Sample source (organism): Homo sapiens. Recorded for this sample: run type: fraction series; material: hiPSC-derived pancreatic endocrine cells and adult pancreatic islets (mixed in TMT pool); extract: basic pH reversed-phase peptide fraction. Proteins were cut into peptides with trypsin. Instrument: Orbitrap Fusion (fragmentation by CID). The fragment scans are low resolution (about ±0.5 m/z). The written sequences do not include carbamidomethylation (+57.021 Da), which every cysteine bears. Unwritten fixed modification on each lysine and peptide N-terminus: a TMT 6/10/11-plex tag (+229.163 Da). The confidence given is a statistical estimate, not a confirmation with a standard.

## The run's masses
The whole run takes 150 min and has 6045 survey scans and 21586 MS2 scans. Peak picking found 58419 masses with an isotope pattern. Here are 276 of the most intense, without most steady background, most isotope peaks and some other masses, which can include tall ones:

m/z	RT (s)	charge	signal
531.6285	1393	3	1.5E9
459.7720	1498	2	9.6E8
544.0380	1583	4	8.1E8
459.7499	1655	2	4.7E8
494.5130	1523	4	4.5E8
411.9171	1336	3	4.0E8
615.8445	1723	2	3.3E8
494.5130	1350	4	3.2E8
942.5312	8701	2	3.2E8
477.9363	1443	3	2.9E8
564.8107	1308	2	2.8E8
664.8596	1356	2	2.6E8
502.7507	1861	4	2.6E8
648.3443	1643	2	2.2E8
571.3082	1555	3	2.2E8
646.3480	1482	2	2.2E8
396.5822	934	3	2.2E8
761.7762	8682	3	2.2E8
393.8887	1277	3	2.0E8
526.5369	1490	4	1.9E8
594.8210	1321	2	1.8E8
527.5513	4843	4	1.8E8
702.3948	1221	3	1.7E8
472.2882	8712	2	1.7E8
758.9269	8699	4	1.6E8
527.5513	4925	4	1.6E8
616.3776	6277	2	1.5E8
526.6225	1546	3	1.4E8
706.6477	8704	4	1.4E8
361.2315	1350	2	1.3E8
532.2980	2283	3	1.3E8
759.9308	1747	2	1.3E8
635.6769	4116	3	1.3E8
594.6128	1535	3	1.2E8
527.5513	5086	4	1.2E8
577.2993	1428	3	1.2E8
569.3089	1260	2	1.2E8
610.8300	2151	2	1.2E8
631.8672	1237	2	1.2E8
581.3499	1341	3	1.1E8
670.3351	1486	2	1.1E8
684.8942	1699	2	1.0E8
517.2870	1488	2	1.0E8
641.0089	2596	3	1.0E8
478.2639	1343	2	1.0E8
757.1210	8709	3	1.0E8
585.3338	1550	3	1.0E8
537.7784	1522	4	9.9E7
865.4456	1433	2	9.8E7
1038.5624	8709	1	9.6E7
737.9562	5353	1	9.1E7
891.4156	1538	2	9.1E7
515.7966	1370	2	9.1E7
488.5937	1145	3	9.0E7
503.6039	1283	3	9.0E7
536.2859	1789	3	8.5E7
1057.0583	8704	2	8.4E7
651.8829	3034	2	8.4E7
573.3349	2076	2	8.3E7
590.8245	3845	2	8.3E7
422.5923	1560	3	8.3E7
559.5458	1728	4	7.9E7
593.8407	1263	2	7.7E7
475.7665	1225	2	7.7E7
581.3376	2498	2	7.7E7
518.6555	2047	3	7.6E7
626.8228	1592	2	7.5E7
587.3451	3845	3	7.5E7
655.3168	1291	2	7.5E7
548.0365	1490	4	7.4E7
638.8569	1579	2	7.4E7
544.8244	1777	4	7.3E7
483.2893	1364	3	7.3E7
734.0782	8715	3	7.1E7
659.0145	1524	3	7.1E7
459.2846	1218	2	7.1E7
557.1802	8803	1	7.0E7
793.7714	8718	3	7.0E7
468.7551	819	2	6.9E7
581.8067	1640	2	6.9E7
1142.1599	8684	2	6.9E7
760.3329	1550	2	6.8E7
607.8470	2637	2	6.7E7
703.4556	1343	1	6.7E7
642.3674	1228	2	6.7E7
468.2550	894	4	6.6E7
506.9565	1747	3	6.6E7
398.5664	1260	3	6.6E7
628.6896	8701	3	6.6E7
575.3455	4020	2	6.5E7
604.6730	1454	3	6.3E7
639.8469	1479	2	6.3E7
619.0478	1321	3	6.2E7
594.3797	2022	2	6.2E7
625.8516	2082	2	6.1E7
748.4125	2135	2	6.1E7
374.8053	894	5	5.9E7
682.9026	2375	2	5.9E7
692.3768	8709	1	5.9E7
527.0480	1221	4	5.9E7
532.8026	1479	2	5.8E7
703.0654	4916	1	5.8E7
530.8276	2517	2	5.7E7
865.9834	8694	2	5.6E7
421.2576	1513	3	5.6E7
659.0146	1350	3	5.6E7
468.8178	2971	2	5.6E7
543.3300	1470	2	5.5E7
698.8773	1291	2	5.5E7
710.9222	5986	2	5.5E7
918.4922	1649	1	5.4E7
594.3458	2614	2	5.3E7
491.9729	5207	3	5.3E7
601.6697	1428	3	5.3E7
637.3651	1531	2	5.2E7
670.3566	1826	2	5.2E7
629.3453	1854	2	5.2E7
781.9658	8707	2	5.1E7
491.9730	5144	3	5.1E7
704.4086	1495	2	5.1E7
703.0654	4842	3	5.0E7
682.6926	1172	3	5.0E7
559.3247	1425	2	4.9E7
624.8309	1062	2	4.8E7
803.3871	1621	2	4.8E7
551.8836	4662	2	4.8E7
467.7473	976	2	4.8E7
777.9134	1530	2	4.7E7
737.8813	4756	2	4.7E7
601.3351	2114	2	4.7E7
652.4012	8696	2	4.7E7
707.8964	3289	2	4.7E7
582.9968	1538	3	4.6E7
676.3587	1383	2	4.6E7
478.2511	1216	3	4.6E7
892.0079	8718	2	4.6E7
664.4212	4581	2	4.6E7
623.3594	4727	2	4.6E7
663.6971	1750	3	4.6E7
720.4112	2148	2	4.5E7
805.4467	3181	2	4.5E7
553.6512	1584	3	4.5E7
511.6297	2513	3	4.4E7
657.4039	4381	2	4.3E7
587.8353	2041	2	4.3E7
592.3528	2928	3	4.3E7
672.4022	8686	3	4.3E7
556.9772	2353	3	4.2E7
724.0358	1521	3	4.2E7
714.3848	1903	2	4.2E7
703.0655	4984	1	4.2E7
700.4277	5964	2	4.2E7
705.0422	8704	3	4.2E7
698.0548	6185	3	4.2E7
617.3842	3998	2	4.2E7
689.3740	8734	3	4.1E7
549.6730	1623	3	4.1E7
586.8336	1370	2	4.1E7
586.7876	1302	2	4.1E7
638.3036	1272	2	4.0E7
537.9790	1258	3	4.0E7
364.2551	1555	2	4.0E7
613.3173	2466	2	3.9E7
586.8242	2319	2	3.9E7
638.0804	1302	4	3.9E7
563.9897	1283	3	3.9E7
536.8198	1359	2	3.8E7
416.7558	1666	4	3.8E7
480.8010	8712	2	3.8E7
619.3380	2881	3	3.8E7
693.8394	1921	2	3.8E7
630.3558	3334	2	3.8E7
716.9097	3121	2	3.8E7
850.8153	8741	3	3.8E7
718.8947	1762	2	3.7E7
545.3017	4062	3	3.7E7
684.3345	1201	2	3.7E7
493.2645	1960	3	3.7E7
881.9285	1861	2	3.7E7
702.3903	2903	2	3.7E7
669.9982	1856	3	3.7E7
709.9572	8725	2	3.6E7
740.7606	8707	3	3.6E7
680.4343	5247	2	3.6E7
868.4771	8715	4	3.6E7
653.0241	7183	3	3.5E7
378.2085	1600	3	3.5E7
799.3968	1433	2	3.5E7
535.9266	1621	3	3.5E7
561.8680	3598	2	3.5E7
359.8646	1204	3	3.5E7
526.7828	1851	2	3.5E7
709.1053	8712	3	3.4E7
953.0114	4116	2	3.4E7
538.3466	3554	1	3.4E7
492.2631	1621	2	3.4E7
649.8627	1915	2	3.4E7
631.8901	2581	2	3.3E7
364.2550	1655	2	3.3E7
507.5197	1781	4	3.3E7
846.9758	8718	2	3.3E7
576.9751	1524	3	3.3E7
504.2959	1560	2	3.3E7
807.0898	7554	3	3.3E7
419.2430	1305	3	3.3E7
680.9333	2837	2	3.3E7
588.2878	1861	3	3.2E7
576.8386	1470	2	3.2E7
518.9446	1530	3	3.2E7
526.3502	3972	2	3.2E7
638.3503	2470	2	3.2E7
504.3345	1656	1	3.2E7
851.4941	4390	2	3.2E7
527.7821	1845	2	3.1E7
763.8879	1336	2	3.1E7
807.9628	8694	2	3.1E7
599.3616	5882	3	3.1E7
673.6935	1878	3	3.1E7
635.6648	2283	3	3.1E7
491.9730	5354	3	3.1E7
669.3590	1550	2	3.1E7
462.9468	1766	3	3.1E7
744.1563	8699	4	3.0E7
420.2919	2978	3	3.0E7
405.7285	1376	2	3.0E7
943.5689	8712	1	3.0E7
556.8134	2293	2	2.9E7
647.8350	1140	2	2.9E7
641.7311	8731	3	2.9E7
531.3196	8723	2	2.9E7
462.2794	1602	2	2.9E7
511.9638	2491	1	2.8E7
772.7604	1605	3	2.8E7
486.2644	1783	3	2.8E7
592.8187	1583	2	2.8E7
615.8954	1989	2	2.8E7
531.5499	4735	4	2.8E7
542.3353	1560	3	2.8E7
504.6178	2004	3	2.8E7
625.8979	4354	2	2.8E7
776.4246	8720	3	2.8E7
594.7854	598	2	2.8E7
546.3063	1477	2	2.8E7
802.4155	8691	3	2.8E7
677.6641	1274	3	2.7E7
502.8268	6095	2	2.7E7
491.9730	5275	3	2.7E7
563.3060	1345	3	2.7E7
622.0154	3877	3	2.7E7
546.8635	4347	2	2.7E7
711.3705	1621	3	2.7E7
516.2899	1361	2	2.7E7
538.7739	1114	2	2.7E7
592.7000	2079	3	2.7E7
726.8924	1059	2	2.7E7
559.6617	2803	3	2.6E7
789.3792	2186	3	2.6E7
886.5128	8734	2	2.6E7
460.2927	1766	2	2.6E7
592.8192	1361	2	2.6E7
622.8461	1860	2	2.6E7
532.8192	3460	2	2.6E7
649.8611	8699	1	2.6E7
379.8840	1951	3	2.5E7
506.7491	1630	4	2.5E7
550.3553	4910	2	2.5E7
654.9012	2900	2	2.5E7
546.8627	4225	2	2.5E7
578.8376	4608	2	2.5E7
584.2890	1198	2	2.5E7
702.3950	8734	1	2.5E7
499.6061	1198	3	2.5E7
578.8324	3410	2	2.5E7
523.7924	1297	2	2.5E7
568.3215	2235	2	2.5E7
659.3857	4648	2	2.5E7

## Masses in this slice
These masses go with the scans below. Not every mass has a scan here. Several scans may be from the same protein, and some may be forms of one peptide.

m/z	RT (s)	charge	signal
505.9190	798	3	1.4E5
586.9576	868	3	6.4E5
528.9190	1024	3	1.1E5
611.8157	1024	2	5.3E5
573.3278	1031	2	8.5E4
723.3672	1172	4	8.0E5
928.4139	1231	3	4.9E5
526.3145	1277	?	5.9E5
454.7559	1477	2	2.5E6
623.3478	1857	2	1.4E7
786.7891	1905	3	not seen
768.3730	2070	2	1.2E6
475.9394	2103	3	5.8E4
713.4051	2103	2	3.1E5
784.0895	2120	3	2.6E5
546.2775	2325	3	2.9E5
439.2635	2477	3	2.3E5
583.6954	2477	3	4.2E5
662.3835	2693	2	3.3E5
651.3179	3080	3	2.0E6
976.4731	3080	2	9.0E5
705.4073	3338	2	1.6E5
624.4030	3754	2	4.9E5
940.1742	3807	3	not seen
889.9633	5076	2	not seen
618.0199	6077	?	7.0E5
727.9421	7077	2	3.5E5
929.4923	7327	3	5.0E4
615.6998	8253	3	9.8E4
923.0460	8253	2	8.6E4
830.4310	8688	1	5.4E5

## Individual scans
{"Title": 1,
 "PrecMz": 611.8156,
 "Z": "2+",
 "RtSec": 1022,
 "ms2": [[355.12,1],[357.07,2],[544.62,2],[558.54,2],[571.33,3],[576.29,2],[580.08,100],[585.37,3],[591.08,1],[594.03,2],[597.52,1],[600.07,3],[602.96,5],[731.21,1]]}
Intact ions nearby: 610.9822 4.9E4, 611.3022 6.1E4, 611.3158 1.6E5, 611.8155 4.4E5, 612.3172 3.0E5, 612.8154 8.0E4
First choice: LMNQM[Oxidation]NAR
Certainty: toss-up, 45%
Alternative assignments: LM[Oxidation]NQMNAR (long shot, 15%)
The doubt is over which residue is modified.
Fragment annotation for the leading candidate:
b3-NH3	571.33
prec-H2O++	602.96

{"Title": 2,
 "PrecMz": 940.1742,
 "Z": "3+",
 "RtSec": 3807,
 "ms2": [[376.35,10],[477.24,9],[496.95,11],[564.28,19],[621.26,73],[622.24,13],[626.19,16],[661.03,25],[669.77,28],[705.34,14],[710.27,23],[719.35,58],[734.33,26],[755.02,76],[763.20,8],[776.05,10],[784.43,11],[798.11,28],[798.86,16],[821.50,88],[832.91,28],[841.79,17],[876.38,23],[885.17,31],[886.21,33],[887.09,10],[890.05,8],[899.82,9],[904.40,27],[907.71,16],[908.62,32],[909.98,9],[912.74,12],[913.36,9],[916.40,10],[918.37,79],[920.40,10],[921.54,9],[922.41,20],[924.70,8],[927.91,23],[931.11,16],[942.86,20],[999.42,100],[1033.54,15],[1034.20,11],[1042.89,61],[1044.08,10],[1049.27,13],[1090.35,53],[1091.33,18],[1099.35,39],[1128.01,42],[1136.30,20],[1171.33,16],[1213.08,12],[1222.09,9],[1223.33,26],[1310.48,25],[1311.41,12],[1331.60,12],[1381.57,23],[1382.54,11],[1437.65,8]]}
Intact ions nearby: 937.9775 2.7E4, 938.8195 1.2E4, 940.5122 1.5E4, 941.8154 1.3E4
First choice: KGSSSSVCSVASSSDISLGSTK
Certainty: near certain, 99%
Alternative assignments: none
Fragment annotation:
y1	376.35
y2	477.24
b6++	496.95
y3	564.28
y4	621.26
y4 iso1	622.24
b8++ or b2-H2O	626.19
b9++	669.77
b10++	719.35
y5	734.33
b11++	755.02
y14++	784.43
y6	821.50
b13-H2O++	832.91
b13++	841.79
b14-H2O++	876.38
b14++	885.17
y7-H2O	916.40
b15++	942.86
b16++	999.42
b17++	1042.89
b18-H2O++	1090.35
b18++	1099.35
b19++	1128.01
b20++	1171.33
b21-H2O++	1213.08
b21++	1222.09
y11	1310.48
y11 iso1	1311.41
y12	1381.57
y12 iso1	1382.54
b10	1437.65

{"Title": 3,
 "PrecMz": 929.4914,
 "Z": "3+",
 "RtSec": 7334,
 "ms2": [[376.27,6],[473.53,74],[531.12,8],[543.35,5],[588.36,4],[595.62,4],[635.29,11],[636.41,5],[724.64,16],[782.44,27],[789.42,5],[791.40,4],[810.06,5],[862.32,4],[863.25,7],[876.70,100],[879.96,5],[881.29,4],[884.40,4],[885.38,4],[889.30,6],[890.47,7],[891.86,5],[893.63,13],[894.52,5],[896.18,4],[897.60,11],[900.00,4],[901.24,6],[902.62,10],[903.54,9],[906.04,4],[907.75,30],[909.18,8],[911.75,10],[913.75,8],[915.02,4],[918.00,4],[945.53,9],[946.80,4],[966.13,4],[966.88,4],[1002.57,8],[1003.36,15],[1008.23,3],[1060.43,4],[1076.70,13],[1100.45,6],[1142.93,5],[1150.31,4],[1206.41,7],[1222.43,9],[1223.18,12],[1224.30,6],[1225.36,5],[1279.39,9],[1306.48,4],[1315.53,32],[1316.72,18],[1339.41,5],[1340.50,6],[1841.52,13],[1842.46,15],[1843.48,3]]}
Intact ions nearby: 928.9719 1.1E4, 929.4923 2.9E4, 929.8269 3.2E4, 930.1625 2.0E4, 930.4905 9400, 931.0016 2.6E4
First choice: IYEFPETDDEEEN[Deamidated]KLVK
Certainty: near certain, 99%
Alternative assignments: none
Fragment annotation:
y1	376.27
y4++	473.53
y5++	531.12
y3	588.36
b3	635.29
b3 iso1	636.41
y8++	724.64
b4	782.44
y4	945.53
y13++	1003.36
y5	1060.43
y14++	1076.70
y16++	1222.43
b9	1339.41
b13	1841.52
b13 iso1	1842.46

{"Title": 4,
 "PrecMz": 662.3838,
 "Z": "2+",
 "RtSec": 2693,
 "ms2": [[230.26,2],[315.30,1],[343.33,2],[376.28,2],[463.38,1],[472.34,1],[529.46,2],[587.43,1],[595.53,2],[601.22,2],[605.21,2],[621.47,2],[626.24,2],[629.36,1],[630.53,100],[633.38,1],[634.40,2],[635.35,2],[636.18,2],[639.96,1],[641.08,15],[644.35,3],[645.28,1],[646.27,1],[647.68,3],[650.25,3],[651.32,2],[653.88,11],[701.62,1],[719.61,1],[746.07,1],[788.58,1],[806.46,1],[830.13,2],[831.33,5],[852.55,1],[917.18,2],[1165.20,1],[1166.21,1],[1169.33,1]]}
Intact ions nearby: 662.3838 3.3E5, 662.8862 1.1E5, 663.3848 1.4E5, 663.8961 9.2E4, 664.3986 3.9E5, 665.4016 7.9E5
First choice: IEEM[Oxidation]LSK
Certainty: very likely, 90%
Alternative assignments: none
Fragment annotation:
b1	343.33
y1	376.28
b3	601.22

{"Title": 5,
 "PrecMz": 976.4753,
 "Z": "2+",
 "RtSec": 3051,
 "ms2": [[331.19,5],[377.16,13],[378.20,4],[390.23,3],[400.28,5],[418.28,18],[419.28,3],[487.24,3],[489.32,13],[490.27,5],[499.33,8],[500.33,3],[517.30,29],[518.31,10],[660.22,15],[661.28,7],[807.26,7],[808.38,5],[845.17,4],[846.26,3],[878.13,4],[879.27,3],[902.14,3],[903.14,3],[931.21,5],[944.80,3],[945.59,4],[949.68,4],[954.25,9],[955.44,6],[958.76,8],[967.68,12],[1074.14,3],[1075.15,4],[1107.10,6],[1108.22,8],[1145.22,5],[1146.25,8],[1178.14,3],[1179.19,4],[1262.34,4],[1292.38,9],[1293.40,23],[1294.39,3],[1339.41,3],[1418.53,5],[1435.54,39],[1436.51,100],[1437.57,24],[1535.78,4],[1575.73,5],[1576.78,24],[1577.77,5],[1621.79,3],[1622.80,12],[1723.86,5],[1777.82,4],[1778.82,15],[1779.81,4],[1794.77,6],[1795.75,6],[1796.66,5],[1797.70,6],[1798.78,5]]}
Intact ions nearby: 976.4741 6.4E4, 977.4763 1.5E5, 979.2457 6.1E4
First choice: TSVPCAGATAFPADSDR
Certainty: near certain, 99%
Alternative assignments: none
Fragment annotation:
b1	331.19
y3	377.16
y3 iso1	378.20
a2	390.23
b2-H2O	400.28
b2	418.28
b2 iso1	419.28
a3	489.32
b3-H2O	499.33
b3-H2O iso1	500.33
b3	517.30
b3 iso1	518.31
y6	660.22
y6 iso1	661.28
y7	807.26
y7 iso1	808.38
prec-H2O++	967.68
y14-NH3	1418.53
y14	1435.54
b14	1575.73
y16	1621.79
b16	1777.82

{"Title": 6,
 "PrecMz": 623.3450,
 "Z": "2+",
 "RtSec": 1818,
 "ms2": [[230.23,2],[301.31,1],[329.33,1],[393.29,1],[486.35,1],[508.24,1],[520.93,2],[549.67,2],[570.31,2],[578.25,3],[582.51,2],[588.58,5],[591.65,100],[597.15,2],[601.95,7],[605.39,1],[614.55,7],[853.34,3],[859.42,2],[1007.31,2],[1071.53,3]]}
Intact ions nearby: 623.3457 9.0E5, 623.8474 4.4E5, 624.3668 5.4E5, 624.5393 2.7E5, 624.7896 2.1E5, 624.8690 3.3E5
First choice: VLM[Oxidation]GNVPDR
Certainty: very likely, 90%
Alternative assignments: none
Fragment annotation:
prec-H2O++	614.55
b6	859.42
b8	1071.53

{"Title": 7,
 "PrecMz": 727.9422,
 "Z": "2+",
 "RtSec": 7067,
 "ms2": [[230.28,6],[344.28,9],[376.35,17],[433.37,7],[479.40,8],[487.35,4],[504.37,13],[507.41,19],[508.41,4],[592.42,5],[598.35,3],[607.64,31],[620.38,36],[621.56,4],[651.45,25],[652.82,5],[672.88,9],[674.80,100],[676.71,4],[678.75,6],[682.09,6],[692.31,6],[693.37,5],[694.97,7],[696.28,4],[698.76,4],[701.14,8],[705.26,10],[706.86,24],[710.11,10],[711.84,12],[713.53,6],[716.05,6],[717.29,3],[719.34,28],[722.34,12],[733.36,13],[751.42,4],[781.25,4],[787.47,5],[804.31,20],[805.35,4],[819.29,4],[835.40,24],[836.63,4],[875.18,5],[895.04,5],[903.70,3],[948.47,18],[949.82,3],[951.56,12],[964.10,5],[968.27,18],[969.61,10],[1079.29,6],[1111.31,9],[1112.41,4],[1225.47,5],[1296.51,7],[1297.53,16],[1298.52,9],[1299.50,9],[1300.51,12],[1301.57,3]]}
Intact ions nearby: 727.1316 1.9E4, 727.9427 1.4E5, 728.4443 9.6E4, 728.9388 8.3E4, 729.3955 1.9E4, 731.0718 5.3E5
First choice: NYLLAFQK
Certainty: near certain, 99%
Alternative assignments: none
Fragment annotation:
b1	344.28
y1	376.35
a2	479.40
y2-NH3	487.35
y2	504.37
b2	507.41
b2 iso1	508.41
a3	592.42
b3	620.38
b3 iso1	621.56
y3	651.45
y4	722.34
b4	733.36
b5-NH3	787.47
b5	804.31
b5 iso1	805.35
y5	835.40
y6	948.47
b6	951.56

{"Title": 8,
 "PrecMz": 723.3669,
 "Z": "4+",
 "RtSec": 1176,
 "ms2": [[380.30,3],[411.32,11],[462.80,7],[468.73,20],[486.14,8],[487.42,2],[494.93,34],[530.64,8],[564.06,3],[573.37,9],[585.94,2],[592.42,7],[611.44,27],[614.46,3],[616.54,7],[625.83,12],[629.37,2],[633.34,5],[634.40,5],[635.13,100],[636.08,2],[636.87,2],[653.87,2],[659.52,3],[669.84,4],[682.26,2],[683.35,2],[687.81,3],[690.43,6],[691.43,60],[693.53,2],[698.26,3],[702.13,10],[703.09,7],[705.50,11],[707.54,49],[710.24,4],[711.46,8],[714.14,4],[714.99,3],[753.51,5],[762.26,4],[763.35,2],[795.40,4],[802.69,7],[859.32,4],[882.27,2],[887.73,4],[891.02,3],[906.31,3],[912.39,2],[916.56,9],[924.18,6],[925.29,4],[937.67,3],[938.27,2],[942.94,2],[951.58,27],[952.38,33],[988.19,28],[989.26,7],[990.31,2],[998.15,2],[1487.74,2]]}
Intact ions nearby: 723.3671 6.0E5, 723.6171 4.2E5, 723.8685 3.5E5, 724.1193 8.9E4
First choice: GKDKDGDGEGAGGAPEEM[Oxidation]PVDR
Certainty: near certain, 99%
Alternative assignments: none
Fragment annotation:
b3++	380.30
y4	486.14
y8++	494.93
y9++	530.64
b11+++	573.37
b13+++	611.44
y5	633.34
b14+++	635.13
y19-H2O+++	705.50
y19+++	711.46
y6	762.26
y6 iso1	763.35
b9++	795.40
b13++	916.56
b14++	952.38
y8	988.19
y8 iso1	989.26
y15	1487.74

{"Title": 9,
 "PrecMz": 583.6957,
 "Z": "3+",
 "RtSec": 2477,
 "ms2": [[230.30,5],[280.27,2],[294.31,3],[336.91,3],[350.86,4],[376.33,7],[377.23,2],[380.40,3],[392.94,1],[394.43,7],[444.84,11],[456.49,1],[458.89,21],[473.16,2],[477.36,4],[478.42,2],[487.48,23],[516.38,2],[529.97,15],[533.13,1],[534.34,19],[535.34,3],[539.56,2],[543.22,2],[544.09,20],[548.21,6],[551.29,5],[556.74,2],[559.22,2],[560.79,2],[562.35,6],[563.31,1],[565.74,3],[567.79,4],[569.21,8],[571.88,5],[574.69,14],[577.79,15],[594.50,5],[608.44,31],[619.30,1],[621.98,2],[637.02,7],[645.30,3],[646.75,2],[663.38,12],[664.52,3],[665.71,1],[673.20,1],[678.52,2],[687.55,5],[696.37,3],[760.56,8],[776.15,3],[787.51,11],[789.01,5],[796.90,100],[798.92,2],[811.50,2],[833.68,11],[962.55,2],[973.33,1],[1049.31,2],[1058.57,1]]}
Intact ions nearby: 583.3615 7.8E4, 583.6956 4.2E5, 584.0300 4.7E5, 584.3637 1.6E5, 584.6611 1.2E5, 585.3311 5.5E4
First choice: KLSEGLEGTK
Certainty: near certain, 99%
Alternative assignments: none
Fragment annotation:
b1++	294.31
b2++	350.86
y1	376.33
y1 iso1	377.23
b3++	394.43
b4++	458.89
y2	477.36
y2 iso1	478.42
b5++	487.48
y3	534.34
y3 iso1	535.34
b6++	544.09
prec-H2O+++	577.79
b7++	608.44
b8++	637.02
y4-H2O	645.30
y4	663.38
y4 iso1	664.52
b9-H2O++	678.52
b9++	687.55
b3	787.51
y6	833.68
y7	962.55

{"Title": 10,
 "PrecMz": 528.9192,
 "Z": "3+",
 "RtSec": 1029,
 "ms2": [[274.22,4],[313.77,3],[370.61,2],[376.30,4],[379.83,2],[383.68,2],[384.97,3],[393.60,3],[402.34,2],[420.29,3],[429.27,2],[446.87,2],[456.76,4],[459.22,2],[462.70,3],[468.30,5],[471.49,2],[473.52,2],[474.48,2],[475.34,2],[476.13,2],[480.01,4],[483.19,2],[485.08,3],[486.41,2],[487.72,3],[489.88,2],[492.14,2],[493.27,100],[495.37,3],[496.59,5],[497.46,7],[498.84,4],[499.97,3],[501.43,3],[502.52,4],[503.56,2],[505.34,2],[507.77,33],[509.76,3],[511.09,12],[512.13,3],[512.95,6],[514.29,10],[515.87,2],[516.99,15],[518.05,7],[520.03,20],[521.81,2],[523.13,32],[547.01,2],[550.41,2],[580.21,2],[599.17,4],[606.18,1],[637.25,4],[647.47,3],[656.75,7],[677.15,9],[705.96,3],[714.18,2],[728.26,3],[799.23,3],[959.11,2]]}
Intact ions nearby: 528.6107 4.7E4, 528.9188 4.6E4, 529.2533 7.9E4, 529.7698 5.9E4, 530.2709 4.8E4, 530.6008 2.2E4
First choice: THGTCAENFYR
Certainty: near certain, 98%
Alternative assignments: none
Fragment annotation:
b7++	493.27
prec-H2O+++	523.13
y4	599.17
b10++	705.96
y5	728.26
y6	799.23

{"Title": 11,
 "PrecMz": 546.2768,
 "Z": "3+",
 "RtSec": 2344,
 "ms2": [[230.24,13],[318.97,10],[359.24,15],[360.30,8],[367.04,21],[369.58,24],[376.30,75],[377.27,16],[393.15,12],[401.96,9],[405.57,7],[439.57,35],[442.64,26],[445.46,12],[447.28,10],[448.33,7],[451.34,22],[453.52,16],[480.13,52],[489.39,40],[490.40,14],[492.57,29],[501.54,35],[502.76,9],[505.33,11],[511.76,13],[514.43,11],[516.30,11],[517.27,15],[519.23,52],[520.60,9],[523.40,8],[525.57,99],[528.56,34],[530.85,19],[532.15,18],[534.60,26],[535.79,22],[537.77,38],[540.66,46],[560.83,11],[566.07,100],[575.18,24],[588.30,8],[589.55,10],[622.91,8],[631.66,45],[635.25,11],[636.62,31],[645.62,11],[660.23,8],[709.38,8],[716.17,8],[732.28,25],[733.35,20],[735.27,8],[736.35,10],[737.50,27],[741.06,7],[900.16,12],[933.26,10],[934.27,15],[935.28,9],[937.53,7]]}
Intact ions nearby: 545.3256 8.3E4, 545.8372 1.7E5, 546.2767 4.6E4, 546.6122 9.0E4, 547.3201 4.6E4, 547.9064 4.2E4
First choice: M[Oxidation]AECYTM[Oxidation]LK
Certainty: near certain, 99%
Alternative assignments: none
Fragment annotation:
y3++	318.97
y4++ or b4++	369.58
y1	376.30
b2	448.33
y2	489.39
y2 iso1	490.40
b6++	501.54
y6++	530.85
prec-H2O+++	540.66
b7-H2O++	566.07
b8++	631.66
y3	636.62
y4	737.50

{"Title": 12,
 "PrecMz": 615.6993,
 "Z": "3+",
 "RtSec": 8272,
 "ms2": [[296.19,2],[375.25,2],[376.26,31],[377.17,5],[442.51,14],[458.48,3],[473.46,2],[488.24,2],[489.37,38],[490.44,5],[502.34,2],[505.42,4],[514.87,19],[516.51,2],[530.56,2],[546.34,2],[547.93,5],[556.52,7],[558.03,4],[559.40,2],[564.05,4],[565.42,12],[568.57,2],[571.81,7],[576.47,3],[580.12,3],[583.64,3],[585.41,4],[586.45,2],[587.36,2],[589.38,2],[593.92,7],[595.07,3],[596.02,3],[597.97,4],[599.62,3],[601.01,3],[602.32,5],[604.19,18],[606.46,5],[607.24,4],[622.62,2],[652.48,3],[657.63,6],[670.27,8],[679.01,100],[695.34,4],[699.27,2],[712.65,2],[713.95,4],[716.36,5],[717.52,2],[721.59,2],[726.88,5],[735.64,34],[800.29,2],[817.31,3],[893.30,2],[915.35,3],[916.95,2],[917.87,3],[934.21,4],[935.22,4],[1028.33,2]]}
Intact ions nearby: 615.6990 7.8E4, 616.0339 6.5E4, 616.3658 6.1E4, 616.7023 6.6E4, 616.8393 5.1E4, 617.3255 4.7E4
First choice: QNLESNLTNLIK
Certainty: near certain, 99%
Alternative assignments: none
Fragment annotation:
y1	376.26
y1 iso1	377.17
y2	489.37
y2 iso1	490.44
b7++	514.87
b8++	565.42
y3	602.32
b10-H2O++ or b10-NH3++	670.27
b10++	679.01
y4	716.36
y4 iso1	717.52
b11++	735.64
y5	817.31
b6	915.35
b7	1028.33

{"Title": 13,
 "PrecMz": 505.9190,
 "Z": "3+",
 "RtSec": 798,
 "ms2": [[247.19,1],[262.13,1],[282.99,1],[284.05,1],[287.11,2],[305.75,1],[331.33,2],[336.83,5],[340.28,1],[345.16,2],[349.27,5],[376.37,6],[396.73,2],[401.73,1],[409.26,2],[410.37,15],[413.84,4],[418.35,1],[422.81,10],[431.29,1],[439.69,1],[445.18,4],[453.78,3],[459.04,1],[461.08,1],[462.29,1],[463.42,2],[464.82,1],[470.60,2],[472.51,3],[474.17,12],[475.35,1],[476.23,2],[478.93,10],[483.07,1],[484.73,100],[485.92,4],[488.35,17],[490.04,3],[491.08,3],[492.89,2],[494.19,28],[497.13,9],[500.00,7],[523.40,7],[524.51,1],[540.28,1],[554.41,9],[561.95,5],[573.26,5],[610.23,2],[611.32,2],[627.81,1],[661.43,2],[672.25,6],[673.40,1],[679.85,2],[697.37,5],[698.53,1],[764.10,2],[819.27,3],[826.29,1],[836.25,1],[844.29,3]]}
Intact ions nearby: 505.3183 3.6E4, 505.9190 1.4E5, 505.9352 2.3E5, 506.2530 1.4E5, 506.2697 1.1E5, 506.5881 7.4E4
First choice: YRNELSDM[Oxidation]SR
Certainty: very likely, 90%
Alternative assignments: none
Fragment annotation:
b6++	497.13
b7++	554.41

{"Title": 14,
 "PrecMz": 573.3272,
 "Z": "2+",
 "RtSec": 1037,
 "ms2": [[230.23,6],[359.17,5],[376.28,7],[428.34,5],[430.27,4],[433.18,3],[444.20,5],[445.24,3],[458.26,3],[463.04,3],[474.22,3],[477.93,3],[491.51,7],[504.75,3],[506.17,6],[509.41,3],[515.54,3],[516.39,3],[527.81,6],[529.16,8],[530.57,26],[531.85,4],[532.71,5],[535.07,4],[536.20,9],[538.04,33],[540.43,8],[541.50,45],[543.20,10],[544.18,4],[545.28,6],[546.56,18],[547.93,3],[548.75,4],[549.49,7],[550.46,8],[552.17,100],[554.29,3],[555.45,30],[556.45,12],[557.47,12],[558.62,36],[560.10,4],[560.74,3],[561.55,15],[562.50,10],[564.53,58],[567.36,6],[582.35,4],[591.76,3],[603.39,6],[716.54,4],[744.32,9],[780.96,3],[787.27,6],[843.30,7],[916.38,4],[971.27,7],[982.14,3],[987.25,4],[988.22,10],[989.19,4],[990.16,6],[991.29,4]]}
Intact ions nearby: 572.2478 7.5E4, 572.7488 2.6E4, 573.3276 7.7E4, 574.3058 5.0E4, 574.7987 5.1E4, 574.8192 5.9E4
First choice: EALSNVQR
Certainty: very likely, 90%
Alternative assignments: none
Fragment annotation:
b1	359.17
b2	430.27
b3	543.20
b3 iso1	544.18
prec-H2O++	564.53
b5	744.32
y7	787.27
b6	843.30
b7	971.27

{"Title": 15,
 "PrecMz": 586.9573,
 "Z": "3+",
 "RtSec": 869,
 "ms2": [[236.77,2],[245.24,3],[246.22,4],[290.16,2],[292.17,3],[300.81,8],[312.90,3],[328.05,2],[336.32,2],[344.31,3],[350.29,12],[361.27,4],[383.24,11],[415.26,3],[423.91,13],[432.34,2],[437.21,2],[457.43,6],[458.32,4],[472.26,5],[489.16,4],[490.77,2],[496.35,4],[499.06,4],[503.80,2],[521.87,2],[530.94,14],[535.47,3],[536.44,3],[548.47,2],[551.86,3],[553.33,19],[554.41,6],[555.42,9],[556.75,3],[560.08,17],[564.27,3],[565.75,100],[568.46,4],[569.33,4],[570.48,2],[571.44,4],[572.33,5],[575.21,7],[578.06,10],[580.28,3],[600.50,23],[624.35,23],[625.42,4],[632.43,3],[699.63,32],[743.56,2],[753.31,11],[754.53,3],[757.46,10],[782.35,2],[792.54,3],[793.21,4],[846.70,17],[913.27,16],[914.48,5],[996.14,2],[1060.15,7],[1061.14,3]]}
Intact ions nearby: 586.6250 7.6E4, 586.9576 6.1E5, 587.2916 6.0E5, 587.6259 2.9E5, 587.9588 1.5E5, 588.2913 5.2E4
First choice: NQQVM[Oxidation]CEAGLHAR
Certainty: near certain, 99%
Alternative assignments: none
Fragment annotation:
y2	246.22
y6++	312.90
b1	344.31
b4++	350.29
y3	383.24
b5++ or y11-H2O+++	423.91
y8++	457.43
b2	472.26
y4	496.35
y9++	530.94
y5	553.33
y5 iso1	554.41
a3	572.33
y10++	580.28
b3	600.50
y6	624.35
y6 iso1	625.42
b4 or y12-H2O++	699.63
y7	753.31
b11++	757.46
y8	913.27

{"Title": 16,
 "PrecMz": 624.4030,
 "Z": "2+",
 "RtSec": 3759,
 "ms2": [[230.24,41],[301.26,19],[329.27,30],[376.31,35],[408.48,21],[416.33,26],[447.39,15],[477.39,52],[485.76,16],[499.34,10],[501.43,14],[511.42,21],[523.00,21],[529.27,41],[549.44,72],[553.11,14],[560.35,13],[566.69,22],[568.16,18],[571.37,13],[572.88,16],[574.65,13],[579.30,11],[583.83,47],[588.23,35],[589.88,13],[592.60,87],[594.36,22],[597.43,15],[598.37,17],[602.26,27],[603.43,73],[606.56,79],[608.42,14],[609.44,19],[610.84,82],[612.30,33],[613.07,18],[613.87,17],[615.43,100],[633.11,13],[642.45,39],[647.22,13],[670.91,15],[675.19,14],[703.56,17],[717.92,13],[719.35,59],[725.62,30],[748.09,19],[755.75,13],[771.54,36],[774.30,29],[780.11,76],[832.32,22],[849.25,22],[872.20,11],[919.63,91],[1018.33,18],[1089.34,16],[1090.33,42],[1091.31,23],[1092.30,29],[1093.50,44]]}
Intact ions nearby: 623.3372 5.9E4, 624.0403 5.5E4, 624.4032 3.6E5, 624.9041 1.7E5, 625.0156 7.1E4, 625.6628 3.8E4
First choice: VSIIETK
Certainty: near certain, 99%
Alternative assignments: none
Fragment annotation:
a1	301.26
b1	329.27
y1	376.31
b2	416.33
y2	477.39
a3	501.43
b3-H2O	511.42
b3	529.27
y3	606.56
prec-H2O++	615.43
b4	642.45
y4	719.35
b5	771.54
y6	919.63

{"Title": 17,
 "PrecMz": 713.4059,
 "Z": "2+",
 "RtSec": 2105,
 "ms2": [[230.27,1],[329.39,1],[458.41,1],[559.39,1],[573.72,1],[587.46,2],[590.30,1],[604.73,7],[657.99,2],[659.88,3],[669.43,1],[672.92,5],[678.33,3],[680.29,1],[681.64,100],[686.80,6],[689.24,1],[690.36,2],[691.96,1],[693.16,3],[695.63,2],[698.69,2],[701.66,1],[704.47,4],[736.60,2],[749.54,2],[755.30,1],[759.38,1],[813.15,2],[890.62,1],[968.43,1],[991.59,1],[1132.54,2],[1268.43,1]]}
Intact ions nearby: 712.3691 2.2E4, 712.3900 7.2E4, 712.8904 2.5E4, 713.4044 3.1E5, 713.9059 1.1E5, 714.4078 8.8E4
First choice: VETLSM[Oxidation]SGK
Certainty: very likely, 90%
Alternative assignments: none
Fragment annotation:
prec-H2O++	704.47

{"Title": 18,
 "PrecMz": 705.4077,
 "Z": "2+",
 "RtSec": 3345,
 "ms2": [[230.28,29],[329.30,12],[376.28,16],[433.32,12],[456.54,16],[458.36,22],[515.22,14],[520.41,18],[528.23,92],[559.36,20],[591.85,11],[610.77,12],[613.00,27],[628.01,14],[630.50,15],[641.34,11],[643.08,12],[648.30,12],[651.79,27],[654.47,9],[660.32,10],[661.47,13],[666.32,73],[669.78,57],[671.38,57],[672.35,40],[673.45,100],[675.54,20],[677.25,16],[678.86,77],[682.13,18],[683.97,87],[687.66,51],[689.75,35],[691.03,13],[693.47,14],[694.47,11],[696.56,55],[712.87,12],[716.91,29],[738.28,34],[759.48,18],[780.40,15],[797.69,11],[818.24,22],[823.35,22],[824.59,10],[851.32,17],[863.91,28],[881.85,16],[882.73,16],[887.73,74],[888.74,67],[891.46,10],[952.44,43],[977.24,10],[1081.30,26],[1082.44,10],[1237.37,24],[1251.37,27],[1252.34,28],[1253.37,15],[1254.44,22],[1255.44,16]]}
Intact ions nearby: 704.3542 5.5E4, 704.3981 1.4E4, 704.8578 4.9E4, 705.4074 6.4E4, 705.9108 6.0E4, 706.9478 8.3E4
First choice: VETLSMSGK
Certainty: near certain, 99%
Alternative assignments: none
Fragment annotation:
b1	329.30
y1	376.28
y2	433.32
b3	559.36
prec-H2O++	696.56
y5	738.28
b5	759.48
y6	851.32
y7	952.44

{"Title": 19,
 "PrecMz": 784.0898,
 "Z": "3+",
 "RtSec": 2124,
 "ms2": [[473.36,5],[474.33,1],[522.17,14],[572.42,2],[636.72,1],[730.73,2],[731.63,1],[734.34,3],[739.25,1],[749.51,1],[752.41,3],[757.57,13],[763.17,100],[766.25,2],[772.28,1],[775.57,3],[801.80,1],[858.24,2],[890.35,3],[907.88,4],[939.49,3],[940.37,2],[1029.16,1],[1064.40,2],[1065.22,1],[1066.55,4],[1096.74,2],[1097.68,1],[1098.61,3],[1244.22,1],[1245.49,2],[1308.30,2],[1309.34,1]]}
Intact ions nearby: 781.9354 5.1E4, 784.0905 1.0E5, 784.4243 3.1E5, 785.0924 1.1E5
First choice: NSEM[Oxidation]ENENDKIVPK
Certainty: very likely, 90%
Alternative assignments: none
Fragment annotation:
y2	473.36
y2 iso1	474.33
y5++	522.17
y9++	757.57
b11++	890.35
b12++	939.49

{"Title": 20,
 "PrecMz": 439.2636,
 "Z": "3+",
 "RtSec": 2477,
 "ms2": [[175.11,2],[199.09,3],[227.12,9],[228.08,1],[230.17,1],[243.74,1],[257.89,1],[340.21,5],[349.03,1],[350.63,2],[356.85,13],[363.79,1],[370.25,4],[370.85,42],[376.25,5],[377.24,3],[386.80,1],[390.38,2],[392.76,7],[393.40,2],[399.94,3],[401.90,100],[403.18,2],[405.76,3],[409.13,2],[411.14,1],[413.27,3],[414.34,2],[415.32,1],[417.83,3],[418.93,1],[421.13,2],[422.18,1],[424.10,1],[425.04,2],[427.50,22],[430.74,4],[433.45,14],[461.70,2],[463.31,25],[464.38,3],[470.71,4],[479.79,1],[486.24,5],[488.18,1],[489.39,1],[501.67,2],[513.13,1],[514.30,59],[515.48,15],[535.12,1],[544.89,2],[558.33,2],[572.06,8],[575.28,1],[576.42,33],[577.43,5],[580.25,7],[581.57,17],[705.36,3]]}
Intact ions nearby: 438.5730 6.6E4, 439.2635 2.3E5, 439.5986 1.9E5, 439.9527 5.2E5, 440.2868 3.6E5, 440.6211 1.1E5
First choice: FHPELSK
Certainty: near certain, 99%
Alternative assignments: none
Fragment annotation:
b4++	370.85
y1	376.25
y5-H2O++	392.76
y5++	401.90
b5++	427.50
prec-H2O+++	433.45
y2	463.31
y2 iso1	464.38
a2	486.24
b2	514.30
b2 iso1	515.48
y3-H2O	558.33
y3	576.42
y3 iso1	577.43
y4	705.36

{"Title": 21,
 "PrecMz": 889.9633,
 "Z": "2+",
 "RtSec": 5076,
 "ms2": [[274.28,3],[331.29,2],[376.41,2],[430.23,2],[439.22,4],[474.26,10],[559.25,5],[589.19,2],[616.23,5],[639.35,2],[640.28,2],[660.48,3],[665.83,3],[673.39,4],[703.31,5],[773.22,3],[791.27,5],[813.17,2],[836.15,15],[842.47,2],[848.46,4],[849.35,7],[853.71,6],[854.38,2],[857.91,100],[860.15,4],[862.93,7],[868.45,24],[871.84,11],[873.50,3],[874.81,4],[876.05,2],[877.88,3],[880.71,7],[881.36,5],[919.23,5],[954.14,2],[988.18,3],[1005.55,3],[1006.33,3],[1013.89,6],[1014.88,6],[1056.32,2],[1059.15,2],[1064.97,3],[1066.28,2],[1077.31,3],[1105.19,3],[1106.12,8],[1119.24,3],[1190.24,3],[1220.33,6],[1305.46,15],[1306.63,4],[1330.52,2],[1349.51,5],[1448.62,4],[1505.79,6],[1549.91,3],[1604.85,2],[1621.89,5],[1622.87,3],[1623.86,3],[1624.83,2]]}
First choice: TVETMQSALDAEVR
Certainty: near certain, 99%
Alternative assignments: none
Fragment annotation:
b2	430.23
y4	474.26
b3	559.25
y5	589.19
b5	791.27
b6	919.23
b7	1006.33
b8	1077.31
y11	1220.33
b10	1305.46
b10 iso1	1306.63
y12	1349.51
y13	1448.62
b12	1505.79

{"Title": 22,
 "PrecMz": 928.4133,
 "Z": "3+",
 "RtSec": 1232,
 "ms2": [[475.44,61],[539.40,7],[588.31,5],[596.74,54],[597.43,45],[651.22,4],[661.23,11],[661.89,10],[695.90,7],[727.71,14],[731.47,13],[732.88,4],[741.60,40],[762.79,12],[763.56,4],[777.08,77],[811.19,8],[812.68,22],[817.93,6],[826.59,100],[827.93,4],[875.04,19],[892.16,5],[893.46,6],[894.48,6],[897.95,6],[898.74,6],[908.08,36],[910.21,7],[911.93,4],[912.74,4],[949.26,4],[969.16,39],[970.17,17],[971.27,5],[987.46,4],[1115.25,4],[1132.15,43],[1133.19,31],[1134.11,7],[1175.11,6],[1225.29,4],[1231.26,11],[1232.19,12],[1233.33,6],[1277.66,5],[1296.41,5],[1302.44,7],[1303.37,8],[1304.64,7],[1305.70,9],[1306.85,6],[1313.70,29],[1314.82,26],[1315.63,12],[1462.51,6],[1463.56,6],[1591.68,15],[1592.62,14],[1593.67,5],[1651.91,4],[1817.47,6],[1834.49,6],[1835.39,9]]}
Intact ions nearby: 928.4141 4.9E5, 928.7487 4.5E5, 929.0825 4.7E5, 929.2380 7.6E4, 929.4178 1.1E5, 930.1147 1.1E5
First choice: SCKDQDECAVYGTCSQTCR
Certainty: near certain, 99%
Alternative assignments: none
Fragment annotation:
b4++	475.44
b6++	596.74
y5	651.22
b7++	661.23
y12++	731.47
b8++	741.60
b9++	777.08
y6	811.19
b10++	826.59
b11++	908.08
b4	949.26
y8	969.16
y8 iso1	970.17
y9-NH3	1115.25
y9	1132.15
y9 iso1	1133.19
y10	1231.26
y11	1302.44
b7-H2O	1303.37
y12	1462.51
b8-H2O	1463.56
y13	1591.68
y13 iso1	1592.62
y15-NH3	1817.47
y15	1834.49

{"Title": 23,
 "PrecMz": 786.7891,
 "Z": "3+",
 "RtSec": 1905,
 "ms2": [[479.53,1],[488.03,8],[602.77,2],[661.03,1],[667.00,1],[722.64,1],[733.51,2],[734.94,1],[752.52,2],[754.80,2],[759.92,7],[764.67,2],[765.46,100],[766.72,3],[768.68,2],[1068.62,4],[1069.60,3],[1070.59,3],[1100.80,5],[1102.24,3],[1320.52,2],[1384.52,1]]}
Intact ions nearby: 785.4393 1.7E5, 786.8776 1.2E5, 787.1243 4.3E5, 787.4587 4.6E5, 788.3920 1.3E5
First choice: KYM[Oxidation]EENDQLKK
Certainty: very likely, 90%
Alternative assignments: none
Fragment annotation: -

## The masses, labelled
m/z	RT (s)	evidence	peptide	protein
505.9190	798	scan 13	YRNELSDM[Oxidation]SR	HIP1
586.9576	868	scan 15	NQQVM[Oxidation]CEAGLHAR	WDFY3
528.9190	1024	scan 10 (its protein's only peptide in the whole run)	THGTCAENFYR	ZNHIT2 (rests on one peptide)
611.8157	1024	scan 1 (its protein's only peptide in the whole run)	LMNQM[Oxidation]NAR (only a guess)	HSDL2, if the peptide is right (rests on one peptide)
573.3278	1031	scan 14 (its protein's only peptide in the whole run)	EALSNVQR	CSTPP1 (rests on one peptide)
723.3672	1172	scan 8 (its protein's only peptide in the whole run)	GKDKDGDGEGAGGAPEEM[Oxidation]PVDR	RXRB (rests on one peptide)
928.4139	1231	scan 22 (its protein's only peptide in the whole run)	SCKDQDECAVYGTCSQTCR	LRP1B (rests on one peptide)
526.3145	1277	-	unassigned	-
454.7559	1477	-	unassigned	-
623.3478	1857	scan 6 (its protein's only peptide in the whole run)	VLM[Oxidation]GNVPDR	FAM98C (rests on one peptide)
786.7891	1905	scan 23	KYM[Oxidation]EENDQLKK	BCAP31
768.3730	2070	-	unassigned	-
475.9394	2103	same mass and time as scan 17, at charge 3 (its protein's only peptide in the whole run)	VETLSM[Oxidation]SGK	ALG14 (rests on one peptide)
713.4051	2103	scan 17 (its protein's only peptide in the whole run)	VETLSM[Oxidation]SGK	ALG14 (rests on one peptide)
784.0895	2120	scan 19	NSEM[Oxidation]ENENDKIVPK	APPL2
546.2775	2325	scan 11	M[Oxidation]AECYTM[Oxidation]LK	ANAPC7
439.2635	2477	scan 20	FHPELSK	MYCBP2
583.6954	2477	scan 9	KLSEGLEGTK	EARS2
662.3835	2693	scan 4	IEEM[Oxidation]LSK	HIP1
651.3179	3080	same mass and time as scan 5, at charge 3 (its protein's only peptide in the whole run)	TSVPCAGATAFPADSDR	ATG4B (rests on one peptide)
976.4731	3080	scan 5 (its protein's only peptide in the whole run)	TSVPCAGATAFPADSDR	ATG4B (rests on one peptide)
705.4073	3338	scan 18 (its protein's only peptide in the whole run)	VETLSMSGK	ALG14 (rests on one peptide)
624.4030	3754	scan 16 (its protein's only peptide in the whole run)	VSIIETK	SENP2 (rests on one peptide)
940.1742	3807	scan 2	KGSSSSVCSVASSSDISLGSTK	HECTD1
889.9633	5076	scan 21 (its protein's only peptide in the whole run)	TVETMQSALDAEVR	MYH3 (rests on one peptide)
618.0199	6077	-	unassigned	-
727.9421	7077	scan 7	NYLLAFQK	WDFY3
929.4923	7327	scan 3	IYEFPETDDEEEN[Deamidated]KLVK	SEPTIN7
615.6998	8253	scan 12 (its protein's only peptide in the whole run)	QNLESNLTNLIK	MID1 (rests on one peptide)
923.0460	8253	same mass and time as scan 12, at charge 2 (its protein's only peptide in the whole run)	QNLESNLTNLIK	MID1 (rests on one peptide)
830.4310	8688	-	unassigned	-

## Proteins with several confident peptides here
- Scans 4 and 13: 2 peptides of Huntingtin-interacting protein 1 (HIP1, O00291). These scans cover residues 117-126 and 801-807 of its 1037 residues.
- Scans 7 and 15: 2 peptides of WD repeat and FYVE domain-containing protein 3 (WDFY3, Q8IZQ1). These scans cover residues 891-903 and 2638-2645 of its 3526 residues.